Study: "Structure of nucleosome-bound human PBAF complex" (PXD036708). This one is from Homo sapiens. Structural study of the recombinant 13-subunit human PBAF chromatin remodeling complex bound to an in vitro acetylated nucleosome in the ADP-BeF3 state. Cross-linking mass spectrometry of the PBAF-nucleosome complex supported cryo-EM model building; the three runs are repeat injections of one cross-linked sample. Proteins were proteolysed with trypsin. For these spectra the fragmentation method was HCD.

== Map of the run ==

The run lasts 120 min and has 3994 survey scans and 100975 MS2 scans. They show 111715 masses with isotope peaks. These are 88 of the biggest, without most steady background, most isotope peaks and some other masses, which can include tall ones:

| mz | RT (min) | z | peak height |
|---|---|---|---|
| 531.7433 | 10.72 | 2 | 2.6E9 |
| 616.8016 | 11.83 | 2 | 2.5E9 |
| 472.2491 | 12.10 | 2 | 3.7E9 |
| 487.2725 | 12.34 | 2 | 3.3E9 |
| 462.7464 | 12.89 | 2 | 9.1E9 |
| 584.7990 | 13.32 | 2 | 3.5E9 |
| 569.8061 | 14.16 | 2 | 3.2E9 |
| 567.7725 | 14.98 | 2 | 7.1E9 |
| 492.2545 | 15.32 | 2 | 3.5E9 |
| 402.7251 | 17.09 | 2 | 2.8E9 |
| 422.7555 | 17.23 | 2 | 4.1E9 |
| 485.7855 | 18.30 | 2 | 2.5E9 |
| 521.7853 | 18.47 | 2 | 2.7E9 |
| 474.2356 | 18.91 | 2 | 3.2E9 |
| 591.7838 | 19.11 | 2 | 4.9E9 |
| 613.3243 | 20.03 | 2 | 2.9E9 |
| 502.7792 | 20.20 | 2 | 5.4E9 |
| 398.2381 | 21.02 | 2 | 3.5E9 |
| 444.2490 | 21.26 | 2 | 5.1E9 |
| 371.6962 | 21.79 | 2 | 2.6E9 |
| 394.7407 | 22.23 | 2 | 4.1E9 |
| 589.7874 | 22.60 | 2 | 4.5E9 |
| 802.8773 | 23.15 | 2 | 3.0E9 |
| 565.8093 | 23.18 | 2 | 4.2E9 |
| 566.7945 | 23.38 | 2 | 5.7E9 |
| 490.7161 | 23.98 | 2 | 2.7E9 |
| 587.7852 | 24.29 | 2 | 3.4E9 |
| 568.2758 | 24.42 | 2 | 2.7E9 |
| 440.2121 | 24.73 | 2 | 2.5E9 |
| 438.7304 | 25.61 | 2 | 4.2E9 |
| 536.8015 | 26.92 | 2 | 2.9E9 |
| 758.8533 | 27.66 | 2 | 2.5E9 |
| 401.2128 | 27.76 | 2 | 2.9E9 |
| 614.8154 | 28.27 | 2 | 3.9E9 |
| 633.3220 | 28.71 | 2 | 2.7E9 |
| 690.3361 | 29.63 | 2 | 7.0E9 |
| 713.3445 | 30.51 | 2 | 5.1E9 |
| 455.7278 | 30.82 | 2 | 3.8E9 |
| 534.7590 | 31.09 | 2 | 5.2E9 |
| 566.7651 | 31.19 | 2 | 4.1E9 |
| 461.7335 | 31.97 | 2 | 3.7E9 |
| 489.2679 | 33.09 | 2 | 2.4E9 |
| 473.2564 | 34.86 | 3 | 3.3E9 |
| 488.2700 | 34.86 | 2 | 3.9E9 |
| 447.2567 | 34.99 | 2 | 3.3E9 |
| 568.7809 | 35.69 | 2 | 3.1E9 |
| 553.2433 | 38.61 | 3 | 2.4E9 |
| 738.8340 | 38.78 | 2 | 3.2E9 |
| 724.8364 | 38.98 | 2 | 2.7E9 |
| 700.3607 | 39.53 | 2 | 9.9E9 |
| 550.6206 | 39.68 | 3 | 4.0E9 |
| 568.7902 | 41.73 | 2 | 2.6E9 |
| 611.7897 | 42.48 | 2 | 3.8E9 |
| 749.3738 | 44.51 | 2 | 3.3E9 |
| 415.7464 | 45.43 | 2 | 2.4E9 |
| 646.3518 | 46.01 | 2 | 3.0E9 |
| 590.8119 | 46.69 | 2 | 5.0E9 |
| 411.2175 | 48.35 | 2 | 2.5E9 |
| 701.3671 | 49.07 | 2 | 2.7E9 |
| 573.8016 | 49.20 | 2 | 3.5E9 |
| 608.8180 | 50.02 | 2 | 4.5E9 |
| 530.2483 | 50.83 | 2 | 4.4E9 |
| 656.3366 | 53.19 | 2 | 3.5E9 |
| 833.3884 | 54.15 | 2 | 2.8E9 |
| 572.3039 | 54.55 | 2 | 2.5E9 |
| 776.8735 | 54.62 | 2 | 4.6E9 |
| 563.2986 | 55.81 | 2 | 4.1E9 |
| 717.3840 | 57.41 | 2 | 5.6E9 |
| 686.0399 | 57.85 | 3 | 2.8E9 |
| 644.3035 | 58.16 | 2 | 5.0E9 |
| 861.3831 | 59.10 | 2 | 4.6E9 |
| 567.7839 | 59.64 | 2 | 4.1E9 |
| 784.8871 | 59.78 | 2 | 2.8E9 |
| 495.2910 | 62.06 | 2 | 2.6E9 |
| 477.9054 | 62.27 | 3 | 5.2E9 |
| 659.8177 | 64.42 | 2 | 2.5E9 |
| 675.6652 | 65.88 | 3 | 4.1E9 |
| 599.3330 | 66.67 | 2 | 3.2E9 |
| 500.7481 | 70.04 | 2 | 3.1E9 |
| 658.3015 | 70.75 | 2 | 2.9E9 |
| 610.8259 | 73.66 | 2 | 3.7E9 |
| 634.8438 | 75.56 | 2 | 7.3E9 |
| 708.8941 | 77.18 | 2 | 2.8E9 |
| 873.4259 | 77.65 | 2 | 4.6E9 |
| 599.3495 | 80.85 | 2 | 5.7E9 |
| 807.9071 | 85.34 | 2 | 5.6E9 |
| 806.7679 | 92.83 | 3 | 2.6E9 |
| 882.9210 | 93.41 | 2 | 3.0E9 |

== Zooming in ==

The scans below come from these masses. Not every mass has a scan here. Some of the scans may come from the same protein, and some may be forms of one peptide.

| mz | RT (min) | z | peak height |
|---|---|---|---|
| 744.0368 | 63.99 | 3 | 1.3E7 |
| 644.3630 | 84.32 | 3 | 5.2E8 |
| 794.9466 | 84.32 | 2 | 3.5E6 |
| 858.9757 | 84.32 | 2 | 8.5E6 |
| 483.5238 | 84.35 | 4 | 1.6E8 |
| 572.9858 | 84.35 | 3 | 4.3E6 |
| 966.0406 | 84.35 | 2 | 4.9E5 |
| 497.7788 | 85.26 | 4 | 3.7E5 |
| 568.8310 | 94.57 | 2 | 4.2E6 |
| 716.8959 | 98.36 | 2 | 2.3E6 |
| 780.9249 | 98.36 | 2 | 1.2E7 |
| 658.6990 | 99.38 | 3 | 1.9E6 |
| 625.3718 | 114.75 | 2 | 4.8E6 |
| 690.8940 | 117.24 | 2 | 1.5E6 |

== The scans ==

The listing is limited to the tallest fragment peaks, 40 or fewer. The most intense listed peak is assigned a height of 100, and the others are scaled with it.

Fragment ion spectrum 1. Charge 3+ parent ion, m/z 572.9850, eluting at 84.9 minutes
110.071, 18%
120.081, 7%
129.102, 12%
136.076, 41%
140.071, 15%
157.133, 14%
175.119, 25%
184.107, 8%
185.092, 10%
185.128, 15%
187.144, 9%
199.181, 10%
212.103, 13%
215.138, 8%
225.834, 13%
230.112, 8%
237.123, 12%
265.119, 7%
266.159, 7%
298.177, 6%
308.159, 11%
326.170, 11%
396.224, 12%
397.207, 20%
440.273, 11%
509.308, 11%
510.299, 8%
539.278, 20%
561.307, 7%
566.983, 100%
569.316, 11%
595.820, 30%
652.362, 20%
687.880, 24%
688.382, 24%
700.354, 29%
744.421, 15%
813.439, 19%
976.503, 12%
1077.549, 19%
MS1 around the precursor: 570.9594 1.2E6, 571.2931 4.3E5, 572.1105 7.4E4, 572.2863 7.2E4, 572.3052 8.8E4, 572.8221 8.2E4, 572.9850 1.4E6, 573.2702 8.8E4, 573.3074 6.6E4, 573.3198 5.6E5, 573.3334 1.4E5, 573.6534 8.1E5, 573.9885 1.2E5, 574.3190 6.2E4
Plausible peptides: {"QTIALITYLMEHKR": "almost certain, 99%"}
From: SWI/SNF-related matrix-associated actin-dependent regulator of chromatin subfamily A member 4 (SMARCA4, P51532) (or a close relative)
Identified fragments: Imm-H = 110.071, Imm-Y = 136.076, int(IA-28) = 157.133, y(1) = 175.119, int(IA) = 185.128, int(TI-28) = 187.144, b(2)-18 = 212.103, int(TI) = 215.138, b(2) = 230.112, int(TY-28) = 237.123, int(TY) = 265.119, int(HK) = 266.159, b(3)-17 = 326.170, b(4)-18 = 396.224, b(4)-17 = 397.207, y(3) = 440.273, b(5)-18 = 509.308, y(8)^2+ = 539.278, p-18^3+ = 566.983, y(4) = 569.316, y(9)^2+ = 595.820, y(10)^2+ = 652.362, y(11)^2+ = 687.880, y(11)^2+ iso1 = 688.382, y(5) = 700.354, y(12)^2+ = 744.421, y(6) = 813.439, y(7) = 976.503, y(8) = 1077.549

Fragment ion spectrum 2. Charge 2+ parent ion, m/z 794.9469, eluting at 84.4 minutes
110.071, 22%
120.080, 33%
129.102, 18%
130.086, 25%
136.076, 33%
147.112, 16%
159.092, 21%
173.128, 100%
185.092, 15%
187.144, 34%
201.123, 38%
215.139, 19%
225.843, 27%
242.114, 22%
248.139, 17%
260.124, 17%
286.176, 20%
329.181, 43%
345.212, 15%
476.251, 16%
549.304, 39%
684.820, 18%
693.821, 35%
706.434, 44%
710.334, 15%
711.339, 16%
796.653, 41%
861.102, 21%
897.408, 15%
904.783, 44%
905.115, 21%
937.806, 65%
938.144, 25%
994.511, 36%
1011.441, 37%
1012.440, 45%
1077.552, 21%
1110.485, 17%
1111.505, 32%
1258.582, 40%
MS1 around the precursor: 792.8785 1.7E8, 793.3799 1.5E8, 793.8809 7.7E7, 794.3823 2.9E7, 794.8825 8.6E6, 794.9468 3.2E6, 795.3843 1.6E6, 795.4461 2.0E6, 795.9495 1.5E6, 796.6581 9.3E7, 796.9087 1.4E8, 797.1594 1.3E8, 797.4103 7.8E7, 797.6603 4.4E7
Plausible peptides: unknown

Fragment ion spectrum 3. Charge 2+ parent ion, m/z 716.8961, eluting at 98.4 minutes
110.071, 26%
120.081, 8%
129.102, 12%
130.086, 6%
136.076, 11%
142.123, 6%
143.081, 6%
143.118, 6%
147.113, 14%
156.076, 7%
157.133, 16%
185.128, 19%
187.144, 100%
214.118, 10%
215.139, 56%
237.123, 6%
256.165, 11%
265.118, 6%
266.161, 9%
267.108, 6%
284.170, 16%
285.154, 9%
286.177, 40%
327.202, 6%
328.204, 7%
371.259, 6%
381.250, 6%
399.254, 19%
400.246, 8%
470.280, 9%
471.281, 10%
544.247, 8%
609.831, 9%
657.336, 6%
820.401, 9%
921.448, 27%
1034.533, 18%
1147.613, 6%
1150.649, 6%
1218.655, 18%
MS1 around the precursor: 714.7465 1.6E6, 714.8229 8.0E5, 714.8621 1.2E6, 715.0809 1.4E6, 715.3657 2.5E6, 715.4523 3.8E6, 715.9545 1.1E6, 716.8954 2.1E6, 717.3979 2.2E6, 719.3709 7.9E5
Plausible peptides: {"TIALITYLMEHK": "almost certain, 99%"}
From: SWI/SNF-related matrix-associated actin-dependent regulator of chromatin subfamily A member 4 (SMARCA4, P51532) (or a close relative)
Identified fragments: Imm-H = 110.071, y(1)-18 = 129.102, y(1)-17 = 130.086, Imm-Y = 136.076, y(1) = 147.113, int(IA-28) = 157.133, int(IA) = 185.128, a(2) = 187.144, b(2) = 215.139, int(TY-28) = 237.123, int(TY) = 265.118, y(2)-18 = 266.161, int(EH) = 267.108, y(2) = 284.170, b(3) = 286.177, b(4)-18 = 381.250, b(4) = 399.254, y(4) = 544.247, y(10)^2+ = 609.831, y(5) = 657.336, y(6) = 820.401, y(7) = 921.448, y(8) = 1034.533, y(9) = 1147.613, y(10) = 1218.655

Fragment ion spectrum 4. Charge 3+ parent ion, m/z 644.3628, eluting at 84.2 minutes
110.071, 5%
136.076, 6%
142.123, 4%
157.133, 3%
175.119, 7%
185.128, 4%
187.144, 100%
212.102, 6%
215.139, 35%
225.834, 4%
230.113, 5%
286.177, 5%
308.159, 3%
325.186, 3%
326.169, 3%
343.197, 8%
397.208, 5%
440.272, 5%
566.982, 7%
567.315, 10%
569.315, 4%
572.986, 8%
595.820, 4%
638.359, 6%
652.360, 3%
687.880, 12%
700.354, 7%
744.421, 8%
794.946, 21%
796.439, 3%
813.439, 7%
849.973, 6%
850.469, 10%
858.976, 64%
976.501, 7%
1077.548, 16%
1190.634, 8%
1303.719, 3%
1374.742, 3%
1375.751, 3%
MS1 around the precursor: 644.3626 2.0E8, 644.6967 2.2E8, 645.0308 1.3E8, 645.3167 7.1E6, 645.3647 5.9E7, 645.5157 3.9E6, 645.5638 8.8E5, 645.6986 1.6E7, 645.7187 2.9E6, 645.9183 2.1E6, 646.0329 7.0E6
Against scan 1, this peptide measures about 214.13 Da heavier. Recurring here: scan 1's y(5), y(6), y(7), y(8), y(9)^2+, y(10)^2+, y(11)^2+ and y(12)^2+.
Plausible peptides: {"TIQTIALITYLMEHKR": "almost certain, 99%"}
From: SWI/SNF-related matrix-associated actin-dependent regulator of chromatin subfamily A member 4 (SMARCA4, P51532) (or a close relative)
Identified fragments: Imm-H = 110.071, Imm-Y = 136.076, int(IA-28) = 157.133, y(1) = 175.119, int(IA) = 185.128, a(2) = 187.144, int(QT-18) = 212.102, b(2) = 215.139, int(QT) = 230.113, int(TIA) = 286.177, b(3)-18 = 325.186, b(3)-17 = 326.169, b(3) = 343.197, y(3) = 440.272, y(4) = 569.315, y(14)^3+ = 572.986, y(9)^2+ = 595.820, p-18^3+ = 638.359, y(10)^2+ = 652.360, y(11)^2+ = 687.880, y(5) = 700.354, y(12)^2+ = 744.421, y(13)^2+ = 794.946, y(6) = 813.439, y(14)-18^2+ = 849.973, y(14)-17^2+ = 850.469, y(14)^2+ = 858.976, y(7) = 976.501, y(8) = 1077.548, y(9) = 1190.634, y(10) = 1303.719, y(11) = 1374.742, y(11) iso1 = 1375.751

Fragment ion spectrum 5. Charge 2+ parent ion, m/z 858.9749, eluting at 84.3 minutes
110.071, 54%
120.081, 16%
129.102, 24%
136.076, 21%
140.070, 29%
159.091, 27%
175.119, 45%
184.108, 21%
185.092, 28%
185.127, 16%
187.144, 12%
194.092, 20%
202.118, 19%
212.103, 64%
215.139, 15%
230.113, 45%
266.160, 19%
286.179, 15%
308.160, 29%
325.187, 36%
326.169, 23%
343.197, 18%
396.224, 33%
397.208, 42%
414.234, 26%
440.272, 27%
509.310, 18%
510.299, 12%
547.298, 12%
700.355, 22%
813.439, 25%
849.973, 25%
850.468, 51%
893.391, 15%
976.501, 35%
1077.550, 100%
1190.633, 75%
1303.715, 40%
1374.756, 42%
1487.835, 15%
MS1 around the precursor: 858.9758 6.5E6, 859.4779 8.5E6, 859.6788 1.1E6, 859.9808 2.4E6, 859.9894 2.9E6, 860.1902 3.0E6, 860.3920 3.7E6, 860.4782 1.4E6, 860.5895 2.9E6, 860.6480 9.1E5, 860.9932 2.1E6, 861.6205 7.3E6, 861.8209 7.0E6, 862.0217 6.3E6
The same neutral mass as scan 1, in a different charge state. Shared peaks include scan 1's b(2), y(1), y(3), y(5), y(6), y(7) and y(8).
Plausible peptides: {"QTIALITYLMEHKR": "almost certain, 99%"}
From: SWI/SNF-related matrix-associated actin-dependent regulator of chromatin subfamily A member 4 (SMARCA4, P51532) (or a close relative)
Identified fragments: Imm-H = 110.071, Imm-Y = 136.076, y(1) = 175.119, int(IA) = 185.127, int(TI-28) = 187.144, a(2) = 202.118, b(2)-18 = 212.103, int(TI) = 215.139, b(2) = 230.113, int(HK) = 266.160, b(3)-18 = 325.187, b(3)-17 = 326.169, b(3) = 343.197, b(4)-18 = 396.224, b(4)-17 = 397.208, b(4) = 414.234, y(3) = 440.272, b(5)-18 = 509.310, y(5) = 700.355, y(6) = 813.439, p-18^2+ = 849.973, p-17^2+ = 850.468, y(7) = 976.501, y(8) = 1077.550, y(9) = 1190.633, y(10) = 1303.715, y(11) = 1374.756, y(12) = 1487.835

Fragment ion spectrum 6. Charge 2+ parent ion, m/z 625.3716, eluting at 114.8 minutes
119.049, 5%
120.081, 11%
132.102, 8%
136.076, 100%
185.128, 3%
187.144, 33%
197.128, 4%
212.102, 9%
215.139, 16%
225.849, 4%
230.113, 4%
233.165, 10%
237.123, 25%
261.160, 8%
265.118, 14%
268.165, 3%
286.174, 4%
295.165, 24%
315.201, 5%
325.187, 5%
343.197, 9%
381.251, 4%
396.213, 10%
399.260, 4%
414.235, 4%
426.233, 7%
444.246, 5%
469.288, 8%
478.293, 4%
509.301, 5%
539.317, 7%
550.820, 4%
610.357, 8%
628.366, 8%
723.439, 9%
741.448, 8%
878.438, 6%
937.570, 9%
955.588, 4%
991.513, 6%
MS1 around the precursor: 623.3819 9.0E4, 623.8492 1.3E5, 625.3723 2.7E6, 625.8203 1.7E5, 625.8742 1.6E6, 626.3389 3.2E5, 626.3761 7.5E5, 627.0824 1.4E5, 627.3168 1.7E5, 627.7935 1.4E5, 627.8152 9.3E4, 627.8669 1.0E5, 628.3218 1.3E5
Compared with scan 4, this peptide measures about 681.34 Da lighter. Shared peaks include that scan's b(2) and b(3). Shifted by that mass: scan 4's y(6) to 132.102 (y(1) here), y(7) to 295.165 (y(2) here), y(8) to 396.213 (y(3) here), y(9) to 509.301 (y(4) here).
Plausible peptides: {"TIQTIALITYL": "almost certain, 99%"}
From: SWI/SNF-related matrix-associated actin-dependent regulator of chromatin subfamily A member 4 (SMARCA4, P51532) (or a close relative)
Identified fragments: y(1) = 132.102, Imm-Y = 136.076, int(IA) = 185.128, a(2) = 187.144, b(2)-18 = 197.128, int(QT-18) = 212.102, b(2) = 215.139, int(QT) = 230.113, int(TY-28) = 237.123, int(TY) = 265.118, int(TIA-18) = 268.165, int(TIA) = 286.174, y(2) = 295.165, a(3) = 315.201, b(3)-18 = 325.187, b(3) = 343.197, y(3) = 396.213, int(TIAL) = 399.260, int(QTIA) = 414.235, b(4)-18 = 426.233, b(4) = 444.246, y(4) = 509.301, b(5)-18 = 539.317, b(6)-18 = 610.357, b(6) = 628.366, b(7)-18 = 723.439, b(7) = 741.448, b(9)-18 = 937.570, b(9) = 955.588

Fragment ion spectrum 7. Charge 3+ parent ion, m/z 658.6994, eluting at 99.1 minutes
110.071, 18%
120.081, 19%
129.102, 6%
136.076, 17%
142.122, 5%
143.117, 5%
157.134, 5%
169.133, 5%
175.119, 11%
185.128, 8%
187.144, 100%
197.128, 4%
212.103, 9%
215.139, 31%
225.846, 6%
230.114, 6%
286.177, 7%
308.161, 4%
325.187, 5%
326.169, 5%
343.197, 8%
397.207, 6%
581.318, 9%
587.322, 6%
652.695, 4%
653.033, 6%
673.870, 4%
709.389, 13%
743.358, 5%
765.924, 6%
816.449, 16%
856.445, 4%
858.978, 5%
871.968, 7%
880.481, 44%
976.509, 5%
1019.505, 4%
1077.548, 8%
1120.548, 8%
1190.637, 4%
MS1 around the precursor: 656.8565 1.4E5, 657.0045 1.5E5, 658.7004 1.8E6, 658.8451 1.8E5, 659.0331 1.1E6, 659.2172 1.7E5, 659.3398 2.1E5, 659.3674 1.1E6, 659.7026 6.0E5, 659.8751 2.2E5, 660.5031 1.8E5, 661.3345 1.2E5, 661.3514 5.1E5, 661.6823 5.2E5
Relative to scan 4, this peptide measures about 43.01 Da heavier. The peaks in common include that scan's b(2), b(3) and y(1). Moved by the same mass, divided by the ion's charge: scan 4's y(5) to 743.358, y(6) to 856.445, y(7) to 1019.505, y(8) to 1120.548, y(10)^2+ to 673.870.
Plausible peptides: {"TIQTIALITYLMEHK[+43.0058]R": "more likely than not, 75%"}
From: SWI/SNF-related matrix-associated actin-dependent regulator of chromatin subfamily A member 4 (SMARCA4, P51532) (or a close relative), if the peptide is right
Identified fragments: Imm-H = 110.071, Imm-Y = 136.076, int(IA-28) = 157.134, y(1) = 175.119, int(IA) = 185.128, a(2) = 187.144, b(2)-18 = 197.128, int(QT-18) = 212.103, b(2) = 215.139, int(QT) = 230.114, int(TIA) = 286.177, b(3)-18 = 325.187, b(3)-17 = 326.169, b(3) = 343.197, y(14)^3+ = 587.322, p-18^3+ = 652.695, p-18^3+ iso1 = 653.033, y(10)^2+ = 673.870, y(11)^2+ = 709.389, y(5) = 743.358, y(12)^2+ = 765.924, y(13)^2+ = 816.449, y(6) = 856.445, y(14)-17^2+ = 871.968, y(14)^2+ = 880.481, y(7) = 1019.505, y(8) = 1120.548

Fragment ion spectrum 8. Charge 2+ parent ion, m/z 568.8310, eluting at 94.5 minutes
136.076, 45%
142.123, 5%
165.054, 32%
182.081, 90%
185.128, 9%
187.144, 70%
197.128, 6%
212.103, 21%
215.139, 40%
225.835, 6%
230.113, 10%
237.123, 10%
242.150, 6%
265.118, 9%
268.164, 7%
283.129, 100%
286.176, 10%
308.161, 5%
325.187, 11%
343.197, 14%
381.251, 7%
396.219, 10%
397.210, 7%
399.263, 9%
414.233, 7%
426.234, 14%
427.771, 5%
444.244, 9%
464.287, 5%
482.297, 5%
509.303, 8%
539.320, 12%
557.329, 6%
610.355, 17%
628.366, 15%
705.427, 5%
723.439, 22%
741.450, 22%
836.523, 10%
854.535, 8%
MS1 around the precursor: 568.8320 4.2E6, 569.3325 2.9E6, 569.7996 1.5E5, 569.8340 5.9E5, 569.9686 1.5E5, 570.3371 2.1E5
Against scan 6, this peptide measures about 113.08 Da lighter. Recurring here: scan 6's b(2), b(3), b(4), b(6) and b(7). Moved by the same mass: that scan's y(2) to 182.081 (y(1) here), y(3) to 283.129 (y(2) here).
Plausible peptides: {"TIQTIALITY": "almost certain, 99%"}
From: SWI/SNF-related matrix-associated actin-dependent regulator of chromatin subfamily A member 4 (SMARCA4, P51532) (or a close relative)
Identified fragments: Imm-Y = 136.076, y(1) = 182.081, int(IA) = 185.128, a(2) = 187.144, b(2)-18 = 197.128, int(QT-18) = 212.103, b(2) = 215.139, int(QT) = 230.113, int(IQ) = 242.150, y(2)-18 = 265.118, int(TIA-18) = 268.164, y(2) = 283.129, int(TIA) = 286.176, b(3)-18 = 325.187, b(3) = 343.197, int(TIAL) = 399.263, int(QTIA) = 414.233, b(4)-18 = 426.234, b(4) = 444.244, b(5)-18 = 539.320, b(5) = 557.329, b(6)-18 = 610.355, b(6) = 628.366, b(7)-18 = 723.439, b(7) = 741.450, b(8)-18 = 836.523, b(8) = 854.535

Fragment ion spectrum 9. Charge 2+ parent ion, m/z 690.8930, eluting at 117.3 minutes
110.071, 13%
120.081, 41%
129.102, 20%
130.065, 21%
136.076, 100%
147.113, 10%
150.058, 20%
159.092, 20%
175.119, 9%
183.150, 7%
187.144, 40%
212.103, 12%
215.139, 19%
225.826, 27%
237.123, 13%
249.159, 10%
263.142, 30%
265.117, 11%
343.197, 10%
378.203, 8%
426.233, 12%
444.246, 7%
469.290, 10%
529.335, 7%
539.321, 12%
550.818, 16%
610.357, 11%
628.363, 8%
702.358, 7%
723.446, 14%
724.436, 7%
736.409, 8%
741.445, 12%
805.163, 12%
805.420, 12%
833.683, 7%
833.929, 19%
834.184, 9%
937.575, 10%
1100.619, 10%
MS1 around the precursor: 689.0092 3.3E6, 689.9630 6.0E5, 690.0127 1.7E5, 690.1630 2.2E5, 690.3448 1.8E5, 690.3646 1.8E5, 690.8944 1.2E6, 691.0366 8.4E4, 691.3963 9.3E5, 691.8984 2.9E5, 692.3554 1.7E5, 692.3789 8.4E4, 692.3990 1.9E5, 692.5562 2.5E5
Against scan 6, this peptide measures about 131.04 Da heavier. Shared peaks include scan 6's b(2), b(3), b(4), b(6) and b(7). Shifted by that mass: scan 6's y(1) to 263.142 (y(2) here).
Plausible peptides: {"TIQTIALITYLM": "almost certain, 99%"}
From: SWI/SNF-related matrix-associated actin-dependent regulator of chromatin subfamily A member 4 (SMARCA4, P51532) (or a close relative)
Identified fragments: Imm-Y = 136.076, y(1) = 150.058, a(2) = 187.144, b(2) = 215.139, int(TY-28) = 237.123, y(2) = 263.142, int(TY) = 265.117, b(3) = 343.197, int(ITY) = 378.203, b(4)-18 = 426.233, b(4) = 444.246, b(5)-18 = 539.321, b(6)-18 = 610.357, b(6) = 628.363, b(7)-18 = 723.446, b(7) = 741.445, b(9)-18 = 937.575

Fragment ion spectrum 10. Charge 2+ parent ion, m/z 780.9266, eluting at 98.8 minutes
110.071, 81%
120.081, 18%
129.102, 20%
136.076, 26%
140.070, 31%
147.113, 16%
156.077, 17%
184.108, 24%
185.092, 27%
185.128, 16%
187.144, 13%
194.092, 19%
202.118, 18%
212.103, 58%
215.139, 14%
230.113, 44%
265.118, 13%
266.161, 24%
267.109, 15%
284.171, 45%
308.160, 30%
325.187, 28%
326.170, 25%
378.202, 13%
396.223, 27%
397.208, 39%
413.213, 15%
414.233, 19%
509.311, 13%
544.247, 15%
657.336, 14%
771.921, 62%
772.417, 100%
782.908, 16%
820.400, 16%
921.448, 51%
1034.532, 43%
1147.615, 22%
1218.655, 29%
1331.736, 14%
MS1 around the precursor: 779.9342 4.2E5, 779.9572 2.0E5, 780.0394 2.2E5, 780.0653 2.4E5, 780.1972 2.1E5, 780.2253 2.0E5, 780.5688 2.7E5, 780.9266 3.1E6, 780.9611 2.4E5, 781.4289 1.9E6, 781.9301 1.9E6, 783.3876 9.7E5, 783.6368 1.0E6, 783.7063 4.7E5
Compared with scan 3, the neutral mass is about 128.06 Da heavier. The two peak together, so the shorter may have broken off the longer in the ion source. Recurring here: scan 3's y(1), y(2), y(5), y(6), y(7), y(8), y(9) and y(10). Shifted by that mass: scan 3's b(3) to 414.233 (b(4) here).
Plausible peptides: {"QTIALITYLMEHK": "almost certain, 99%"}
From: SWI/SNF-related matrix-associated actin-dependent regulator of chromatin subfamily A member 4 (SMARCA4, P51532) (or a close relative)
Identified fragments: Imm-H = 110.071, y(1)-18 = 129.102, Imm-Y = 136.076, y(1) = 147.113, int(IA) = 185.128, int(TI-28) = 187.144, a(2) = 202.118, b(2)-18 = 212.103, int(TI) = 215.139, b(2) = 230.113, int(TY) = 265.118, y(2)-18 = 266.161, int(EH) = 267.109, y(2) = 284.171, b(3)-18 = 325.187, b(3)-17 = 326.170, int(ITY) = 378.202, b(4)-18 = 396.223, b(4)-17 = 397.208, y(3) = 413.213, b(4) = 414.233, b(5)-18 = 509.311, y(5) = 657.336, p-18^2+ = 771.921, p-17^2+ = 772.417, y(6) = 820.400, y(7) = 921.448, y(8) = 1034.532, y(9) = 1147.615, y(10) = 1218.655, y(11) = 1331.736

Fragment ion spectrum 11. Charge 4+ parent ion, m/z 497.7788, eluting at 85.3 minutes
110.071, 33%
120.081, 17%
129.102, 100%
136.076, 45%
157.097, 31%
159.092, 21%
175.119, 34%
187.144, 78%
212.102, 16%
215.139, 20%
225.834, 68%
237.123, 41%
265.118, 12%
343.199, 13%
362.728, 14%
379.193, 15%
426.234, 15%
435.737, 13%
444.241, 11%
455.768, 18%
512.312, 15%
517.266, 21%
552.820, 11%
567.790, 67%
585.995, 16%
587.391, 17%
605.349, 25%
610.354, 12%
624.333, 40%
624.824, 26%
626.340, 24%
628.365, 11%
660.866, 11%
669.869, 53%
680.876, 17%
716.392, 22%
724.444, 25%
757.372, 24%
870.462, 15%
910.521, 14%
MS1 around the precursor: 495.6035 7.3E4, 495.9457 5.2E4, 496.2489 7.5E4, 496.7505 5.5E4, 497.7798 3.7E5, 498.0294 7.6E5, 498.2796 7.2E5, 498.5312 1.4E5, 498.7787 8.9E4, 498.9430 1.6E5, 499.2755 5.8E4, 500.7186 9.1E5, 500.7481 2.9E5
Plausible peptides: {"TIQTIALITYLMEHK[+57.0215]R": "about even, 40%", "TIQTIALITYLMEH[+57.0215]KR": "less likely, 25%", "TIQTIALITYLME[+57.0215]HKR": "less likely, 10%"}
Positional isomers that this scan does not fully resolve.
From: SWI/SNF-related matrix-associated actin-dependent regulator of chromatin subfamily A member 4 (SMARCA4, P51532) (or a close relative), if the peptide is right
Identified fragments, taking the likeliest candidate: Imm-H = 110.071, Imm-Y = 136.076, y(1) = 175.119, a(2) = 187.144, b(2) = 215.139, int(TY-28) = 237.123, int(TY) = 265.118, b(3) = 343.199, y(5)^2+ = 379.193, b(4)-18 = 426.234, y(6)^2+ = 435.737, b(4) = 444.241, y(7)^2+ = 517.266, y(8)^2+ = 567.790, b(6)-18 = 610.354, y(9)^2+ = 624.333, y(4) = 626.340, b(6) = 628.365, y(10)^2+ = 680.876, y(11)^2+ = 716.392, y(5) = 757.372, y(6) = 870.462

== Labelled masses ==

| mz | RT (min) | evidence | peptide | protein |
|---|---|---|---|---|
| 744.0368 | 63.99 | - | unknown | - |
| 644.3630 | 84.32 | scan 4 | TIQTIALITYLMEHKR | SMARCA4 (or a close relative) |
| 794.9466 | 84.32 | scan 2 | unknown | - |
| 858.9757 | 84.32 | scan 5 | QTIALITYLMEHKR | SMARCA4 (or a close relative) |
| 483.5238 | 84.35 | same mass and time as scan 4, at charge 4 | TIQTIALITYLMEHKR | SMARCA4 (or a close relative) |
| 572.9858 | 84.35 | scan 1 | QTIALITYLMEHKR | SMARCA4 (or a close relative) |
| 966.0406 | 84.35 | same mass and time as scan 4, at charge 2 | TIQTIALITYLMEHKR | SMARCA4 (or a close relative) |
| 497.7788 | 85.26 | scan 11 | TIQTIALITYLMEHK[+57.0215]R (only a guess) | SMARCA4 (or a close relative), if the peptide is right |
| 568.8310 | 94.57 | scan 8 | TIQTIALITY | SMARCA4 (or a close relative) |
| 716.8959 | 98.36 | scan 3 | TIALITYLMEHK | SMARCA4 (or a close relative) |
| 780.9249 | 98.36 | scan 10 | QTIALITYLMEHK | SMARCA4 (or a close relative) |
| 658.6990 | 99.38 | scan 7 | TIQTIALITYLMEHK[+43.0058]R (uncertain) | SMARCA4 (or a close relative), if the peptide is right |
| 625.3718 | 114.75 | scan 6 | TIQTIALITYL | SMARCA4 (or a close relative) |
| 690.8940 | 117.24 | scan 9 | TIQTIALITYLM | SMARCA4 (or a close relative) |

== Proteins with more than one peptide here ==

- Scans 1, 3, 4, 5, 6, 8, 9 and 10: 7 peptides of SWI/SNF-related matrix-associated actin-dependent regulator of chromatin subfamily A member 4 (SMARCA4, P51532). These scans cover residues 786-801 of its 1647 residues. Each could also come from a close relative. Scans 7 and 11 may belong here too.